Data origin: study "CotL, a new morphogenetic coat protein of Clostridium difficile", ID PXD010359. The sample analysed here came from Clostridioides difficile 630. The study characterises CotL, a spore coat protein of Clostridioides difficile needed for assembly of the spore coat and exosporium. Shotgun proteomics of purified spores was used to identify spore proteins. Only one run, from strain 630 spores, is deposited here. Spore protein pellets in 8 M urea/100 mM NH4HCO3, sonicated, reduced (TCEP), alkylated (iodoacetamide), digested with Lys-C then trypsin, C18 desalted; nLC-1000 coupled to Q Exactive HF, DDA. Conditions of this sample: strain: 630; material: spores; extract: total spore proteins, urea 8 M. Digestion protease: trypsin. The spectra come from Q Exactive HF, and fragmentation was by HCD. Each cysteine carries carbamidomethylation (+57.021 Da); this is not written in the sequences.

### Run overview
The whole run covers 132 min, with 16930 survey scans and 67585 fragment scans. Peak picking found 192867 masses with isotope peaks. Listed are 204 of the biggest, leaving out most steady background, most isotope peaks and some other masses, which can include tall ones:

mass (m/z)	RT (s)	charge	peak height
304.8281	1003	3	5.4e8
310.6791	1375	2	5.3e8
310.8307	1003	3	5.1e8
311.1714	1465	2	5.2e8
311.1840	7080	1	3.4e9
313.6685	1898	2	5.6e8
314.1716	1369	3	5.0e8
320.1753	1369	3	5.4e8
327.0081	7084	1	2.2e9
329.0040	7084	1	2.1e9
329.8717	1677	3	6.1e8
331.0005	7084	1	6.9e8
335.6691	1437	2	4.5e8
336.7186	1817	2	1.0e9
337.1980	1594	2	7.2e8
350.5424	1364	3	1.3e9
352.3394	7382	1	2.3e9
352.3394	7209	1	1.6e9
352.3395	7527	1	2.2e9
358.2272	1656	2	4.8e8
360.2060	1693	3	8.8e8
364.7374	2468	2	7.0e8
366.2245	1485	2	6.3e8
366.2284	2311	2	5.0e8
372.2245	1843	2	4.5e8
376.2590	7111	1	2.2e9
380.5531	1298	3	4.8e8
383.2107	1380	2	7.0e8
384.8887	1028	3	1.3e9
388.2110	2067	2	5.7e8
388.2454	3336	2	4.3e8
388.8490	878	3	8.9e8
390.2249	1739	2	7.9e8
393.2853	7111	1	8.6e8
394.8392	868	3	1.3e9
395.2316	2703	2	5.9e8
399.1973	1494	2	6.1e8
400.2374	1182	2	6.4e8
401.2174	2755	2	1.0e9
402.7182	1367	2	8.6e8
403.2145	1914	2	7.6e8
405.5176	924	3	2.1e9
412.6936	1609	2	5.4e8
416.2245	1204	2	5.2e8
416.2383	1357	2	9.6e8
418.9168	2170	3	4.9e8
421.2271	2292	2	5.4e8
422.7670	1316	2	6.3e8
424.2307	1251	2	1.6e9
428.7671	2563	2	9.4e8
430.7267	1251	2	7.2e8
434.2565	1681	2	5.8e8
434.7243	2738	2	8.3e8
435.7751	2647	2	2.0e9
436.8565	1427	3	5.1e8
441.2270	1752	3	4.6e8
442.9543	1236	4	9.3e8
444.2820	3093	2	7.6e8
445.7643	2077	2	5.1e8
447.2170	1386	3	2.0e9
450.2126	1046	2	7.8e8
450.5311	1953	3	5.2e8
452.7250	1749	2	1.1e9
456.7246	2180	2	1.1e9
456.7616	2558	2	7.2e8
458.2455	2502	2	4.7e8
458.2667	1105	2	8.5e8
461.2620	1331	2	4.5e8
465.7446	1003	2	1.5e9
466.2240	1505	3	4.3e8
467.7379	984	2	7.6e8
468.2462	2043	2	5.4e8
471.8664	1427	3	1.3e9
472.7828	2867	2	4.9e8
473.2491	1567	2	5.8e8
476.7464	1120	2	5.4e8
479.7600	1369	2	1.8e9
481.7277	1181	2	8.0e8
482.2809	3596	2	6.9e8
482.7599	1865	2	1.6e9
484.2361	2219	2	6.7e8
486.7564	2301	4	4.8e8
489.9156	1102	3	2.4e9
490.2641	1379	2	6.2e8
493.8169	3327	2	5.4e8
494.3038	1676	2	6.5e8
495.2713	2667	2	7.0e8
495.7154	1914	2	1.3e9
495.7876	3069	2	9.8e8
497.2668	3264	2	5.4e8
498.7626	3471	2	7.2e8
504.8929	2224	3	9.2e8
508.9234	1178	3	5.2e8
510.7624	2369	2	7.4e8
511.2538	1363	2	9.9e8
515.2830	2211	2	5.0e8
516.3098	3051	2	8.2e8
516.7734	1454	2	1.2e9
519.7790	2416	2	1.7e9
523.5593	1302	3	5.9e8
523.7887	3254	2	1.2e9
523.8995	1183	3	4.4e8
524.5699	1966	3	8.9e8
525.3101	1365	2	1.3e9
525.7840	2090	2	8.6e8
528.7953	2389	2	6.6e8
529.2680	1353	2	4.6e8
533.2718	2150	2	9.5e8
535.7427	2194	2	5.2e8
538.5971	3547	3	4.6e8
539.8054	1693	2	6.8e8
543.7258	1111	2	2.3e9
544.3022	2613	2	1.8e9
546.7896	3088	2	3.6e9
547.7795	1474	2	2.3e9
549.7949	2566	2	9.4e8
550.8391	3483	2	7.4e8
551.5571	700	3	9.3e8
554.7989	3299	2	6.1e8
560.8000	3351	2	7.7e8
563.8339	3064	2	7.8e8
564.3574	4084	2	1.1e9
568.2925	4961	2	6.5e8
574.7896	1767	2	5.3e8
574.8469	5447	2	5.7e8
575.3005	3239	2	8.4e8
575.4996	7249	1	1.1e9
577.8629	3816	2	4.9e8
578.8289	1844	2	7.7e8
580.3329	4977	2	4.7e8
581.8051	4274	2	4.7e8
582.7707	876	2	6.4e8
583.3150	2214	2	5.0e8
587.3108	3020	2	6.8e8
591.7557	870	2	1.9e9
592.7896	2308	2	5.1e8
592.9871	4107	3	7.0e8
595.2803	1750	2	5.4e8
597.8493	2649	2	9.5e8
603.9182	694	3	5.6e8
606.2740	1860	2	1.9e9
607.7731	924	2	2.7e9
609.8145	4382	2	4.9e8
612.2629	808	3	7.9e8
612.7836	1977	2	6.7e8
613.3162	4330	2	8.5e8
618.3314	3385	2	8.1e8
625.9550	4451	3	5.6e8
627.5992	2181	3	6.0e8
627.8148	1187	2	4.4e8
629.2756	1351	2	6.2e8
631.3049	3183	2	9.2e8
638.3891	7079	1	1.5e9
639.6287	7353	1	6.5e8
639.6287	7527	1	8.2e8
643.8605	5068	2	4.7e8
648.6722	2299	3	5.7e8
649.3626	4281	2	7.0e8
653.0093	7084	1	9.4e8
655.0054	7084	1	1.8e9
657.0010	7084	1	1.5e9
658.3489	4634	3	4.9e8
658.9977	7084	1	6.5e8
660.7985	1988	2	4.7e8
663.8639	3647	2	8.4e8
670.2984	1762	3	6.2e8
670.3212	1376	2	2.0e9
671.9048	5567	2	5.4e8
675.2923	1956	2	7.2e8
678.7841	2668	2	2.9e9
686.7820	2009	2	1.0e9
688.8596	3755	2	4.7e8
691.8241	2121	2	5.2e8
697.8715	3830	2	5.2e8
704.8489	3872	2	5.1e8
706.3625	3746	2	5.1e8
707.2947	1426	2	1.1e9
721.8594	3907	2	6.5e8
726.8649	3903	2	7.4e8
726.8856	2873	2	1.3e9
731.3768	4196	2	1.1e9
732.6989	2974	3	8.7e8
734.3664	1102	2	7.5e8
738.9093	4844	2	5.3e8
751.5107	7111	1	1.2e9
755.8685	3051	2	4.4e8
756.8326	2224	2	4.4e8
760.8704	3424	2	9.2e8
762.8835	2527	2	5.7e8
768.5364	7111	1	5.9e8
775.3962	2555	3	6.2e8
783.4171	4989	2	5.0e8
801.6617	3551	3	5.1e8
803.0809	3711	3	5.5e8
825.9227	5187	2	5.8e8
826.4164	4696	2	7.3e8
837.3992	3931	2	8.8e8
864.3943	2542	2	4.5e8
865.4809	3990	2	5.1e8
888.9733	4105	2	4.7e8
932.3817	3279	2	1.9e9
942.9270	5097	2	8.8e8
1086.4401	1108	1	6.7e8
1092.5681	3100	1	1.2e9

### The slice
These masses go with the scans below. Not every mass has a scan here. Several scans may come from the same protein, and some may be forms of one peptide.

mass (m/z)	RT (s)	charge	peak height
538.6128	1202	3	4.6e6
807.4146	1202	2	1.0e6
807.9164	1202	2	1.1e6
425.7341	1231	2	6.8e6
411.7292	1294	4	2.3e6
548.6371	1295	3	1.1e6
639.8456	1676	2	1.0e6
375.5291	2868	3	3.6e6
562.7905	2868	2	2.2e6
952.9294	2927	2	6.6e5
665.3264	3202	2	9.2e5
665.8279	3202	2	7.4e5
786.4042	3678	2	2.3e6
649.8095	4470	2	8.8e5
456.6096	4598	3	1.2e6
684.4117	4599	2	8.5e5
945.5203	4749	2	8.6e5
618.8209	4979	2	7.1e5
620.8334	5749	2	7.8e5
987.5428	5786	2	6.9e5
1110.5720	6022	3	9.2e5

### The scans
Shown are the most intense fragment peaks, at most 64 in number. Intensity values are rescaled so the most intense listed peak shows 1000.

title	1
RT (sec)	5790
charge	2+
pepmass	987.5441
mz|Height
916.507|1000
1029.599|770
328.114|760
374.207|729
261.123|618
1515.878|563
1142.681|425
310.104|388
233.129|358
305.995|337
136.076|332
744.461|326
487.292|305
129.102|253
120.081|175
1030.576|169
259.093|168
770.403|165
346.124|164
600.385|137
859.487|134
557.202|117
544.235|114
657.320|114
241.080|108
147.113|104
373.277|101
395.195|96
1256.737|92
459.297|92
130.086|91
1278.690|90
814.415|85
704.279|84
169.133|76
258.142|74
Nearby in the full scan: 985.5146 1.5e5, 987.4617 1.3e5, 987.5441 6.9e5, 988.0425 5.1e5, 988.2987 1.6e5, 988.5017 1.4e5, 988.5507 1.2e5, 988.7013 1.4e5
Interpretation: no peptide assigned

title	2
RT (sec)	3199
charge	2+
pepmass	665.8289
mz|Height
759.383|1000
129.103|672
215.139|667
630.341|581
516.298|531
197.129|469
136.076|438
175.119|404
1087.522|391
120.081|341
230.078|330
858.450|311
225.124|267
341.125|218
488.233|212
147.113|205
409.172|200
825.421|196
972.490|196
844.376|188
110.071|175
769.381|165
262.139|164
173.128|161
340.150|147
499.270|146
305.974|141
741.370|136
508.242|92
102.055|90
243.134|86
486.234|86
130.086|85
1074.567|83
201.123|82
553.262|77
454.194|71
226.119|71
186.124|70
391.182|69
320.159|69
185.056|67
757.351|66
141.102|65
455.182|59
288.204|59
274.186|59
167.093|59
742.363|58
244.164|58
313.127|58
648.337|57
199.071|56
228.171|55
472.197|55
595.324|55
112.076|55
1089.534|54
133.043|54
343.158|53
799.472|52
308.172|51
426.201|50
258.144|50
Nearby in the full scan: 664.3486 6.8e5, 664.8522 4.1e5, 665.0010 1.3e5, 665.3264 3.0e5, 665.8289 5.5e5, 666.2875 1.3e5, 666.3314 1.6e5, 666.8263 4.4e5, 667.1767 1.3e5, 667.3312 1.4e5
Interpretation: ELDNVENPMIR picked at isotope +1
Confidence: almost certain, 99%
From: Nitrite/sulphite reductase (CD630_24310, Q182B6)
Labelled peaks:
- 759.383: y6
- 215.139: a2
- 630.341: y5
- 516.298: y4
- 175.119: y1
- 1087.522: y9
- 230.078: internal DN
- 858.450: y7
- 225.124: b2-H2O
- 972.490: y8
- 340.150: b3-H2O
- 499.270: y4-NH3
- 741.370: y6-H2O
- 102.055: a1
- 243.134: b2
- 553.262: b5-H2O
- 454.194: b4-H2O
- 455.182: b4-NH3
- 288.204: y2
- 742.363: y6-NH3

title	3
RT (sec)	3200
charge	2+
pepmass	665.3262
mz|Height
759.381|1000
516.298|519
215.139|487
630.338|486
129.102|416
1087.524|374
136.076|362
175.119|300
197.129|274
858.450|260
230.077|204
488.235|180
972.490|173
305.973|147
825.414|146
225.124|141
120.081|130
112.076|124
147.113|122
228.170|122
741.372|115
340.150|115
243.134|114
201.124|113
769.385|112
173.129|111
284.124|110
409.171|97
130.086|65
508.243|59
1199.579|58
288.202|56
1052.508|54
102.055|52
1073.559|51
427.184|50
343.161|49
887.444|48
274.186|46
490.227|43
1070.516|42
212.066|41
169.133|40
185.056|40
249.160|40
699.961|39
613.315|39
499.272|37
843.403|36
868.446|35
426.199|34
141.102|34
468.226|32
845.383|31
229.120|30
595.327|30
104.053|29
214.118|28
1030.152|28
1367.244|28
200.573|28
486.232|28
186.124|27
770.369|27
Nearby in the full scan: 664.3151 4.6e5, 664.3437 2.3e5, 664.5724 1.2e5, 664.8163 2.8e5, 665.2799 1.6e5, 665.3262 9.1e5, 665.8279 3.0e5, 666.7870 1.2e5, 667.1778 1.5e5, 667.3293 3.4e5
Interpretation: ELDNVENPMIR
Confidence: almost certain, 99%
From: Nitrite/sulphite reductase (CD630_24310, Q182B6)
Labelled peaks:
- 759.381: y6
- 516.298: y4
- 215.139: a2
- 630.338: y5
- 1087.524: y9
- 175.119: y1
- 858.450: y7
- 230.077: internal DN
- 972.490: y8
- 225.124: b2-H2O
- 741.372: y6-H2O
- 340.150: b3-H2O
- 243.134: b2
- 201.124: internal LD-CO
- 288.202: y2
- 102.055: a1
- 343.161: internal LDN
- 613.315: y5-NH3
- 499.272: y4-NH3
- 229.120: internal LD
- 104.053: imm. M
- 214.118: internal NV
- 186.124: internal NV-CO

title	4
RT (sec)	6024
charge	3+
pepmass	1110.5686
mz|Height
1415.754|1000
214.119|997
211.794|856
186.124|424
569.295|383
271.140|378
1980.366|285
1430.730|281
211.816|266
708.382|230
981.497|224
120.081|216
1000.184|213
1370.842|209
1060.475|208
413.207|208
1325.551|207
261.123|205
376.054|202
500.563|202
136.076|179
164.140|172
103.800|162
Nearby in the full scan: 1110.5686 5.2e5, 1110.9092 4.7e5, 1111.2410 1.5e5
Interpretation: NVGLSPLSGVDPSEVFDVTPYAVATDKYFIK picked at isotope +1
Confidence: about even, 60%
Competing matches: none of these [about even, 40%]
From: Nitrite/sulphite reductase (CD630_24310, Q182B6), if the peptide is right
Labelled peaks:
- 1415.754: y12
- 214.119: b2
- 186.124: a2
- 569.295: internal PLSGVD
- 271.140: b3
- 708.382: y12++
- 120.081: imm. F
- 261.123: internal PY
- 136.076: imm. Y

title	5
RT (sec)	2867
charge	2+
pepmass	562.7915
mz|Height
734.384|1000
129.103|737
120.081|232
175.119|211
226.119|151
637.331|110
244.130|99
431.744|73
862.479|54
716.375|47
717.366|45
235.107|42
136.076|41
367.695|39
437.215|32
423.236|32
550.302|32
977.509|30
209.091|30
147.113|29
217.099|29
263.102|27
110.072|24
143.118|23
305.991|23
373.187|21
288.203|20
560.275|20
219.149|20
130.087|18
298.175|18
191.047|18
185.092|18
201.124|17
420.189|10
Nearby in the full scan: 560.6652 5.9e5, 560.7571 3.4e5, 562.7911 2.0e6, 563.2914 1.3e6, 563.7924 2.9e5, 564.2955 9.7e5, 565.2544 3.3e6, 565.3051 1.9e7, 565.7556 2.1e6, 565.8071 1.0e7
Interpretation: FDKPSIFDR
Confidence: almost certain, 99%
From: MORN repeat-containing protein (CD630_14420, Q18BW3)
Labelled peaks:
- 734.384: y6
- 120.081: imm. F
- 175.119: y1
- 637.331: y5
- 244.130: internal DK
- 431.744: y7++
- 862.479: y7
- 716.375: y6-H2O
- 235.107: a2
- 367.695: y6++
- 437.215: y3
- 550.302: y4
- 977.509: y8
- 263.102: b2
- 373.187: b3-H2O
- 560.275: internal PSIFD
- 298.175: internal PSI
- 185.092: internal PS
- 201.124: internal SI
- 420.189: y3-NH3

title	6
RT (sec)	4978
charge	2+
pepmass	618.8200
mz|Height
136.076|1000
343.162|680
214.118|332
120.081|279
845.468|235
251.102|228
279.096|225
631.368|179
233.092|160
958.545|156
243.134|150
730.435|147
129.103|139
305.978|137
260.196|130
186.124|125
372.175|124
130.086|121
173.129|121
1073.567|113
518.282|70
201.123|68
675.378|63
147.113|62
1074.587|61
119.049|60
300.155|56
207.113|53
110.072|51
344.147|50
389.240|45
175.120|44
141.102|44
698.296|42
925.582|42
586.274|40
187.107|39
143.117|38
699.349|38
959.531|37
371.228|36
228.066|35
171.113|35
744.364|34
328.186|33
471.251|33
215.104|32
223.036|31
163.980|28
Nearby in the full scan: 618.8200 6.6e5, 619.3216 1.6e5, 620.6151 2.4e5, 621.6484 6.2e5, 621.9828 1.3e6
Interpretation: YDLDVLEEIK
Confidence: almost certain, 99%
From: Phosphosugar isomerase putative tagatose-6-phosphate ketose/aldose isomerase AgaS (CD630_34490, Q180U7)
Labelled peaks:
- 136.076: imm. Y
- 845.468: y7
- 251.102: a2
- 279.096: b2
- 631.368: y5
- 958.545: y8
- 243.134: internal LE
- 730.435: y6
- 129.103: y1-H2O
- 260.196: y2
- 372.175: internal LEE
- 130.086: y1-NH3
- 1073.567: y9
- 518.282: y4
- 147.113: y1
- 344.147: internal DLD
- 389.240: y3
- 187.107: internal DV-CO
- 371.228: y3-H2O
- 328.186: internal LDV
- 215.104: internal DV

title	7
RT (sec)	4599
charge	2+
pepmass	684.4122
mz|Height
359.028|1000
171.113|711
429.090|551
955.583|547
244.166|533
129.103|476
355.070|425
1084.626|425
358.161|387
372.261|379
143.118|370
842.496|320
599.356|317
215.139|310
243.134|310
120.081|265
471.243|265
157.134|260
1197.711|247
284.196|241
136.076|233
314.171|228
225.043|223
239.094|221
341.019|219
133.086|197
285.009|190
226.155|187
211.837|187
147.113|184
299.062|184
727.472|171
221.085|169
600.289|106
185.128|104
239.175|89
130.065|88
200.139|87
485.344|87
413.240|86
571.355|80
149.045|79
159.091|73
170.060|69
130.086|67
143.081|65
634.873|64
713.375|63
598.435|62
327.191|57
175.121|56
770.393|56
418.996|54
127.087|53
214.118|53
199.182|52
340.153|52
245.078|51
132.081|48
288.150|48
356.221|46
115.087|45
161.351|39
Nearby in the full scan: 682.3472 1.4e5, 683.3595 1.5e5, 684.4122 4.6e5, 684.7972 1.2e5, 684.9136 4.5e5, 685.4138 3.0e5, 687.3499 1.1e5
Interpretation: VALELDELIKPK
Confidence: almost certain, 99%
From: Nitrite/sulphite reductase (CD630_24310, Q182B6)
Labelled peaks:
- 171.113: b2
- 955.583: y8
- 244.166: y2
- 129.103: y1-H2O
- 1084.626: y9
- 358.161: internal ELD
- 372.261: y3
- 143.118: a2
- 842.496: y7
- 599.356: y10++
- 471.243: internal LELD
- 1197.711: y10
- 284.196: b3
- 314.171: internal ALE
- 226.155: y2-H2O
- 147.113: y1
- 727.472: y6
- 485.344: y4
- 413.240: b4
- 130.086: y1-NH3
- 634.873: y11++
- 598.435: y5
- 770.393: b7
- 340.153: internal ELD-H2O
- 356.221: internal LEL

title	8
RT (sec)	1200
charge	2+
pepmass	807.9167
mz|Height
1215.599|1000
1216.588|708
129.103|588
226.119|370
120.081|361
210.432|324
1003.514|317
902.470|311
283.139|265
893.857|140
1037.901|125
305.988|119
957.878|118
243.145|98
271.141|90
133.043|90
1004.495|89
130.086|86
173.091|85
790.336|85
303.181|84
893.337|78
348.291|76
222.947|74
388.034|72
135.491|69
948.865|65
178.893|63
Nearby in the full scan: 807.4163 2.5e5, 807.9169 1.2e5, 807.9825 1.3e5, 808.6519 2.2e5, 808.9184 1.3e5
Interpretation: VGNKPDTPSATGTVNR picked at isotope +1
Confidence: highly likely, 90%
From: Phosphosugar isomerase putative tagatose-6-phosphate ketose/aldose isomerase AgaS (CD630_34490, Q180U7)
Labelled peaks:
- 1215.599: y12
- 129.103: a2
- 1003.514: y10
- 902.470: y9
- 243.145: a3
- 271.141: b3
- 173.091: internal AT

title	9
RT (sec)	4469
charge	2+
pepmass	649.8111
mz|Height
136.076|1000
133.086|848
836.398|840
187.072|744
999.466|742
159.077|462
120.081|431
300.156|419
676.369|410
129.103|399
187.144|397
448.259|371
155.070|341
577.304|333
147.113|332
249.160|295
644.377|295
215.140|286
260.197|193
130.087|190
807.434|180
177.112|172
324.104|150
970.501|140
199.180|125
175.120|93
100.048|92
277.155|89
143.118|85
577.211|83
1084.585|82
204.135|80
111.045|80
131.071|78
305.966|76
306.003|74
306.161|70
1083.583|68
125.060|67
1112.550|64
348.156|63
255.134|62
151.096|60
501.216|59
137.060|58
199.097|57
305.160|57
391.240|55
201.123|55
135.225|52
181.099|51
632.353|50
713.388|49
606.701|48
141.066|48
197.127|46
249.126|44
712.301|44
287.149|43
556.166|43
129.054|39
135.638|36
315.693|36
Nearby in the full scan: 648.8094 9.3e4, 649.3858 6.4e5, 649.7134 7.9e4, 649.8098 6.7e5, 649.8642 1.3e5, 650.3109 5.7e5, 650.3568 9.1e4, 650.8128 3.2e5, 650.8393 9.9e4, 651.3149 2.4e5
Interpretation: DALYCVEGMIK
Confidence: almost certain, 99%
From: Nitrite/sulphite reductase (CD630_24310, Q182B6)
Labelled peaks:
- 136.076: imm. Y
- 836.398: y7
- 187.072: b2
- 999.466: y8
- 159.077: a2
- 300.156: b3
- 676.369: y6
- 129.103: y1-H2O
- 448.259: y4
- 577.304: y5
- 147.113: y1
- 249.160: internal LY-CO
- 260.197: y2
- 130.087: y1-NH3
- 324.104: internal YC
- 277.155: internal LY
- 1112.550: y9
- 391.240: y3

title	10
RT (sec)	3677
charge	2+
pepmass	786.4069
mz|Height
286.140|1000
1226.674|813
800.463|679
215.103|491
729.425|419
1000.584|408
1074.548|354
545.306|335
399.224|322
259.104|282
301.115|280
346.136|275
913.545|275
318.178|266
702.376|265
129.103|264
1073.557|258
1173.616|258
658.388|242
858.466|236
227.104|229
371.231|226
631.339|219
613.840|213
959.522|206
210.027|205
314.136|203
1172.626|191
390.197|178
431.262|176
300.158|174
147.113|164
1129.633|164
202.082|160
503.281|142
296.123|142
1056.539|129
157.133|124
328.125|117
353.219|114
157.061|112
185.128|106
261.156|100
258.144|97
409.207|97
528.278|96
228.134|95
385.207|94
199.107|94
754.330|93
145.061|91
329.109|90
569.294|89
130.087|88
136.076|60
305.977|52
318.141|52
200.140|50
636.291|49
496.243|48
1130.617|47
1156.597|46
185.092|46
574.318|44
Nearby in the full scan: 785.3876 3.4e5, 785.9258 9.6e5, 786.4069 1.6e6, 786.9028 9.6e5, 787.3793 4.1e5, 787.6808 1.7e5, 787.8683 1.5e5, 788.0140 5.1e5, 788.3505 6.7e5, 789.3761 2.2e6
Interpretation: SGNSPESLAALNLGNK
Confidence: almost certain, 99%
From: Phosphosugar isomerase putative tagatose-6-phosphate ketose/aldose isomerase AgaS (CD630_34490, Q180U7)
Labelled peaks:
- 1226.674: y12
- 800.463: y8
- 729.425: y7
- 1000.584: y10
- 545.306: y5
- 259.104: b3
- 346.136: b4
- 913.545: y9
- 318.178: y3
- 129.103: y1-H2O
- 658.388: y6
- 227.104: internal PE
- 613.840: y12++
- 314.136: internal SPE
- 431.262: y4
- 147.113: y1
- 202.082: internal NS
- 296.123: internal SPE-H2O
- 157.133: internal LA-CO
- 328.125: b4-H2O
- 185.128: internal LA
- 261.156: y2
- 528.278: y5-NH3
- 228.134: internal LN
- 199.107: internal PE-CO
- 754.330: b8-H2O
- 145.061: b2
- 329.109: b4-NH3
- 569.294: internal PESLAA
- 130.087: y1-NH3
- 318.141: a4
- 200.140: internal LN-CO
- 185.092: internal SP
Likely co-fragmented peptide: VDAIVNTGVAGALNEK [z=2] - b2 215.103, b3 286.140, y3 390.197, b4 399.224, y4 503.281, y5 574.318, y6 631.339, y7 702.376, y9 858.466, y10 959.522, y11 1073.557, y12 1172.626

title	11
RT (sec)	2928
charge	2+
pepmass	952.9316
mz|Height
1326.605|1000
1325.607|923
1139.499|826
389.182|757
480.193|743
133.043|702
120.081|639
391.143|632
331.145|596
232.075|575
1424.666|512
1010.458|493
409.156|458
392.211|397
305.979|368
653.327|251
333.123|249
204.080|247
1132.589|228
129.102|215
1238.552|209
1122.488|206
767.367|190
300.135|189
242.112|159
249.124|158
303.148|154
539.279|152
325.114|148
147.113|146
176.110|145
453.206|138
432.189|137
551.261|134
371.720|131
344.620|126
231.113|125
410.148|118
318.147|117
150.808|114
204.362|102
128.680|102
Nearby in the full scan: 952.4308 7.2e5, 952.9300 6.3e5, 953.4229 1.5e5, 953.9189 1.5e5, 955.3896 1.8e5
Interpretation: FTCAVSVENENNFSGTK picked at isotope +1
Confidence: almost certain, 99%
From: Phosphosugar isomerase putative tagatose-6-phosphate ketose/aldose isomerase AgaS (CD630_34490, Q180U7)
Labelled peaks:
- 1326.605: y12 M+1
- 1325.607: y12
- 1139.499: y10
- 480.193: b4
- 133.043: imm. C(cam)
- 120.081: imm. F
- 391.143: b3-H2O
- 331.145: internal CAV
- 232.075: internal CA
- 1424.666: y13
- 1010.458: y9
- 409.156: b3
- 392.211: y4
- 653.327: y6
- 333.123: internal TCA
- 204.080: internal CA-CO
- 129.102: y1-H2O
- 1238.552: y11
- 1122.488: y10-NH3
- 767.367: y7
- 249.124: b2
- 539.279: y5
- 147.113: y1
- 432.189: internal TCAV
- 231.113: b2-H2O

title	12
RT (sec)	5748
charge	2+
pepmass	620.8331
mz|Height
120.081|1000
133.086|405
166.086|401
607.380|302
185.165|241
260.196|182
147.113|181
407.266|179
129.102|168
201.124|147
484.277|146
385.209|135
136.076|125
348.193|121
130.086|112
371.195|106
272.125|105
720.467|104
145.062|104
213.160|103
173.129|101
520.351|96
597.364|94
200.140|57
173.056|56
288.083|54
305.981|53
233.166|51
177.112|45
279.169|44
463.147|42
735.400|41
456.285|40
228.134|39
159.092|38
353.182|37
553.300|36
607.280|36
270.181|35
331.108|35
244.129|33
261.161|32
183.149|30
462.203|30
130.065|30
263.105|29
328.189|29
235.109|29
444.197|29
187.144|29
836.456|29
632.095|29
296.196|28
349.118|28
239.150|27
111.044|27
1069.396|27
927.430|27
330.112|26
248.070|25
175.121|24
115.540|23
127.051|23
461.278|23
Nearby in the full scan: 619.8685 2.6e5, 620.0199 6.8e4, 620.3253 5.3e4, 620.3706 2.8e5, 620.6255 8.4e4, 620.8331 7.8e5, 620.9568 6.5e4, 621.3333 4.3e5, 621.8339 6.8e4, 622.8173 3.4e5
Interpretation: no peptide assigned

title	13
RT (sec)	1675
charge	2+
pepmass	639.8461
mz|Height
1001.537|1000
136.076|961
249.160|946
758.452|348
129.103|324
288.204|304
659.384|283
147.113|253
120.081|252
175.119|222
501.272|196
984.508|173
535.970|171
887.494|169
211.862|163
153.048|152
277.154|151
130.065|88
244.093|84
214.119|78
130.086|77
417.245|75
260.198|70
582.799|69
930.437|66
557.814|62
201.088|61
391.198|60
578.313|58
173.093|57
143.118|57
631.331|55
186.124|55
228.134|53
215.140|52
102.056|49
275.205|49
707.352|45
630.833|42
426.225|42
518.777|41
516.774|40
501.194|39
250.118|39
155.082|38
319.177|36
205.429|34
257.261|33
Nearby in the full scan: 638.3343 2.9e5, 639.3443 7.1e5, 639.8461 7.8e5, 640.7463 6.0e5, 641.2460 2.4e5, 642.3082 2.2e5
Interpretation: YINEVNKEIR picked at isotope +1
Confidence: almost certain, 99%
From: MORN repeat-containing protein (CD630_14420, Q18BW3)
Labelled peaks:
- 1001.537: y8
- 136.076: imm. Y
- 249.160: a2
- 758.452: y6
- 288.204: y2
- 659.384: y5
- 175.119: y1
- 501.272: y8++
- 984.508: y8-NH3
- 887.494: y7
- 277.154: b2
- 244.093: internal NE
- 214.119: internal VN
- 417.245: y3
- 557.814: y9++
- 391.198: b3
- 631.331: parent-NH3++ M+1
- 186.124: internal VN-CO
- 228.134: internal IN
- 102.056: imm. E
- 630.833: parent-NH3++

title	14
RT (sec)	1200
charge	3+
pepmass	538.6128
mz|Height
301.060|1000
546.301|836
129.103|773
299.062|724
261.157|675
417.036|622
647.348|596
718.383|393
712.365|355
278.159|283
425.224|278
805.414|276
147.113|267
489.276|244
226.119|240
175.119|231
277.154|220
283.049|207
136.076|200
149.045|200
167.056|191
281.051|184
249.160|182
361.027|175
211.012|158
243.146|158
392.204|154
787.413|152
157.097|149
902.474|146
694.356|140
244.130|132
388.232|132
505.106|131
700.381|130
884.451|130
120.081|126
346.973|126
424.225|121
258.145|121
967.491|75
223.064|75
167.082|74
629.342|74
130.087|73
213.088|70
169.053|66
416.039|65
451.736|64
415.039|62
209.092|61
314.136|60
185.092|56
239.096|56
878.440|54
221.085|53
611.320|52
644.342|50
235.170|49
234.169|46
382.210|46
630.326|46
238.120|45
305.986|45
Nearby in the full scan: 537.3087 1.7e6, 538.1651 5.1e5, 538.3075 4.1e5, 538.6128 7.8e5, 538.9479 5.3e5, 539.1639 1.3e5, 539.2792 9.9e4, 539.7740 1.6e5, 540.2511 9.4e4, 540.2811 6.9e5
Interpretation: VGNKPDTPSATGTVNR
Confidence: almost certain, 99%
From: Phosphosugar isomerase putative tagatose-6-phosphate ketose/aldose isomerase AgaS (CD630_34490, Q180U7)
Labelled peaks:
- 546.301: y5
- 129.103: a2
- 647.348: y6
- 718.383: y7
- 712.365: b7
- 805.414: y8
- 489.276: y4
- 175.119: y1
- 243.146: a3
- 787.413: y8-H2O
- 157.097: b2
- 902.474: y9
- 694.356: b7-H2O
- 388.232: y3
- 700.381: y7-H2O
- 884.451: y9-H2O
- 258.145: internal GTV
- 967.491: b10
- 167.082: internal PS-H2O
- 629.342: y6-H2O
- 213.088: internal PD
- 451.736: y9++
- 314.136: internal PDT
- 185.092: internal PS
- 878.440: b9-H2O
- 611.320: b6
- 382.210: b4-NH3
- 630.326: y6-NH3

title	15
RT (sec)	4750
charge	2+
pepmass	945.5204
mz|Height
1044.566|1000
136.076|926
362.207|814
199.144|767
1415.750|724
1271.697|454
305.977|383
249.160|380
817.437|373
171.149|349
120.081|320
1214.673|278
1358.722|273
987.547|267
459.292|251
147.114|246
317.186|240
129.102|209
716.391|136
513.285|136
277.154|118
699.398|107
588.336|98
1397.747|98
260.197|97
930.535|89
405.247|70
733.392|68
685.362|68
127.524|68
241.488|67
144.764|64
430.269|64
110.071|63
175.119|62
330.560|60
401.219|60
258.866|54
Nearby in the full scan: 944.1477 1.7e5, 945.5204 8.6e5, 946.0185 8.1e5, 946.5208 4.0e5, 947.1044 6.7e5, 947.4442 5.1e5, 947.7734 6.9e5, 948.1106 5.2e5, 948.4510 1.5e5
Interpretation: VVYLGSGGLGGLTQEAQLK
Confidence: almost certain, 99%
From: Phosphosugar isomerase putative tagatose-6-phosphate ketose/aldose isomerase AgaS (CD630_34490, Q180U7)
Labelled peaks:
- 1044.566: y10
- 136.076: imm. Y
- 362.207: b3
- 199.144: b2
- 1415.750: y15
- 1271.697: y13
- 249.160: internal YL-CO
- 817.437: y7
- 171.149: a2
- 1214.673: y12
- 1358.722: y14
- 987.547: y9
- 459.292: y4
- 147.114: y1
- 129.102: y1-H2O
- 716.391: y6
- 277.154: internal YL
- 588.336: y5
- 1397.747: y15-H2O
- 260.197: y2
- 733.392: b8

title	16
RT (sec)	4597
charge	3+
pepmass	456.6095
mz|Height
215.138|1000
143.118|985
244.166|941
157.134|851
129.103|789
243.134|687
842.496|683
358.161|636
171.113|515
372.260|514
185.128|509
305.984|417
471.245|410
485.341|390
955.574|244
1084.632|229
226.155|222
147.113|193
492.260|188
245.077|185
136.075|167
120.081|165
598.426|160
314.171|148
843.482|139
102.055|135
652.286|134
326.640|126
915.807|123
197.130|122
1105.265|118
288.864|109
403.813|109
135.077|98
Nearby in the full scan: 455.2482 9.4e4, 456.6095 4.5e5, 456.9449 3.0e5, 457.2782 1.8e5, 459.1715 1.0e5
Same neutral mass as scan 7, at another charge and at about the same time. The peaks in common include that scan's y1, y2, y3, y4, y5, y7, y8 and y9.
Interpretation: VALELDELIKPK
Confidence: almost certain, 99%
From: Nitrite/sulphite reductase (CD630_24310, Q182B6)
Labelled peaks:
- 143.118: a2
- 244.166: y2
- 129.103: y1-H2O
- 842.496: y7
- 358.161: internal ELD
- 171.113: b2
- 372.260: y3
- 471.245: internal LELD
- 485.341: y4
- 955.574: y8
- 1084.632: y9
- 226.155: y2-H2O
- 147.113: y1
- 598.426: y5
- 314.171: internal ALE
- 102.055: imm. E

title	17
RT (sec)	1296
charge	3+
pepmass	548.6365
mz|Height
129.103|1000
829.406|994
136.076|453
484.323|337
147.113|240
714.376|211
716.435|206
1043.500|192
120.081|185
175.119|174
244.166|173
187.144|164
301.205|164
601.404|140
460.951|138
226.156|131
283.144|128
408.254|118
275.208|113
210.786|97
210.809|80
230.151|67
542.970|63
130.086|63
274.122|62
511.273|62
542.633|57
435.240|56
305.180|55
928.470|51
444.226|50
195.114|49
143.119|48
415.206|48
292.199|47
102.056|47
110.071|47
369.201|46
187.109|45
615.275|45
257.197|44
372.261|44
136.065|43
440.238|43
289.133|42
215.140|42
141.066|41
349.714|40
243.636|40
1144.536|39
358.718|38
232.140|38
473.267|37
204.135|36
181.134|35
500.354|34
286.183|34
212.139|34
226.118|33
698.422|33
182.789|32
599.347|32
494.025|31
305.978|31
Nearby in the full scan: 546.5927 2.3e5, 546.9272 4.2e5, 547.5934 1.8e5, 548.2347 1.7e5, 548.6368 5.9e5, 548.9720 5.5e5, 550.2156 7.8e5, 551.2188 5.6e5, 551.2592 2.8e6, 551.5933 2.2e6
Interpretation: TIRDIDDVDTKKPK
Confidence: almost certain, 99%
From: MORN repeat-containing protein (CD630_14420, Q18BW3)
Labelled peaks:
- 129.103: y1-H2O
- 829.406: b7
- 147.113: y1
- 714.376: b6
- 716.435: y6
- 1043.500: b9
- 244.166: y2
- 187.144: a2
- 301.205: y5++
- 601.404: y5
- 226.156: y2-H2O
- 408.254: y7++
- 230.151: internal TK
- 542.970: parent-NH3+++
- 130.086: y1-NH3
- 542.633: parent-H2O+++
- 928.470: b8
- 415.206: b7++
- 292.199: y5-H2O++
- 257.197: internal KK
- 372.261: y3
- 215.140: b2
- 349.714: y6-H2O++
- 243.636: b4++
- 1144.536: b10
- 358.718: y6++
- 500.354: y4
- 212.139: internal TK-H2O
- 698.422: y6-H2O
- 599.347: b5

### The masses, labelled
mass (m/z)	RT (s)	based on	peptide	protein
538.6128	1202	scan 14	VGNKPDTPSATGTVNR	Phosphosugar isomerase putative tagatose-6-phosphate ketose/aldose isomerase AgaS (Q180U7)
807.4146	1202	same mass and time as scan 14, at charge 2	VGNKPDTPSATGTVNR	Phosphosugar isomerase putative tagatose-6-phosphate ketose/aldose isomerase AgaS (Q180U7)
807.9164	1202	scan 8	VGNKPDTPSATGTVNR picked at isotope +1	Phosphosugar isomerase putative tagatose-6-phosphate ketose/aldose isomerase AgaS (Q180U7)
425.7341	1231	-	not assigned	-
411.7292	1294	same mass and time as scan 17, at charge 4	TIRDIDDVDTKKPK	MORN repeat-containing protein (Q18BW3)
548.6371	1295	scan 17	TIRDIDDVDTKKPK	MORN repeat-containing protein (Q18BW3)
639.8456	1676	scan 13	YINEVNKEIR picked at isotope +1	MORN repeat-containing protein (Q18BW3)
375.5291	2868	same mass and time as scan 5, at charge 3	FDKPSIFDR	MORN repeat-containing protein (Q18BW3)
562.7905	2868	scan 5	FDKPSIFDR	MORN repeat-containing protein (Q18BW3)
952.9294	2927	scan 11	FTCAVSVENENNFSGTK picked at isotope +1	Phosphosugar isomerase putative tagatose-6-phosphate ketose/aldose isomerase AgaS (Q180U7)
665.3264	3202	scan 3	ELDNVENPMIR	Nitrite/sulphite reductase (Q182B6)
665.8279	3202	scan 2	ELDNVENPMIR picked at isotope +1	Nitrite/sulphite reductase (Q182B6)
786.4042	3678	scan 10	SGNSPESLAALNLGNK	Phosphosugar isomerase putative tagatose-6-phosphate ketose/aldose isomerase AgaS (Q180U7)
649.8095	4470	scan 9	DALYCVEGMIK	Nitrite/sulphite reductase (Q182B6)
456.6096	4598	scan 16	VALELDELIKPK	Nitrite/sulphite reductase (Q182B6)
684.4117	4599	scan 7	VALELDELIKPK	Nitrite/sulphite reductase (Q182B6)
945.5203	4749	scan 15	VVYLGSGGLGGLTQEAQLK	Phosphosugar isomerase putative tagatose-6-phosphate ketose/aldose isomerase AgaS (Q180U7)
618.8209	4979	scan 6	YDLDVLEEIK	Phosphosugar isomerase putative tagatose-6-phosphate ketose/aldose isomerase AgaS (Q180U7)
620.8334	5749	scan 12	not assigned	-
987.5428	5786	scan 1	not assigned	-
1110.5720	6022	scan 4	NVGLSPLSGVDPSEVFDVTPYAVATDKYFIK picked at isotope +1 (uncertain)	Nitrite/sulphite reductase (Q182B6), if the peptide is right

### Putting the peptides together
- Scans 2, 3, 7, 9 and 16: 3 peptides of Nitrite/sulphite reductase (CD630_24310, Q182B6). These scans cover residues 210-232 and 331-341 of its 515 residues. Scan 4 may belong here too.
- Scans 5, 13 and 17: 3 peptides of MORN repeat-containing protein (CD630_14420, Q18BW3). These scans cover residues 17-26, 54-67 and 251-259 of its 269 residues.
- Scans 6, 8, 10, 11, 14 and 15: 5 peptides of Phosphosugar isomerase putative tagatose-6-phosphate ketose/aldose isomerase AgaS (CD630_34490, Q180U7). These scans cover residues 118-133, 232-250, 296-305, 312-328 and 362-377 of its 387 residues.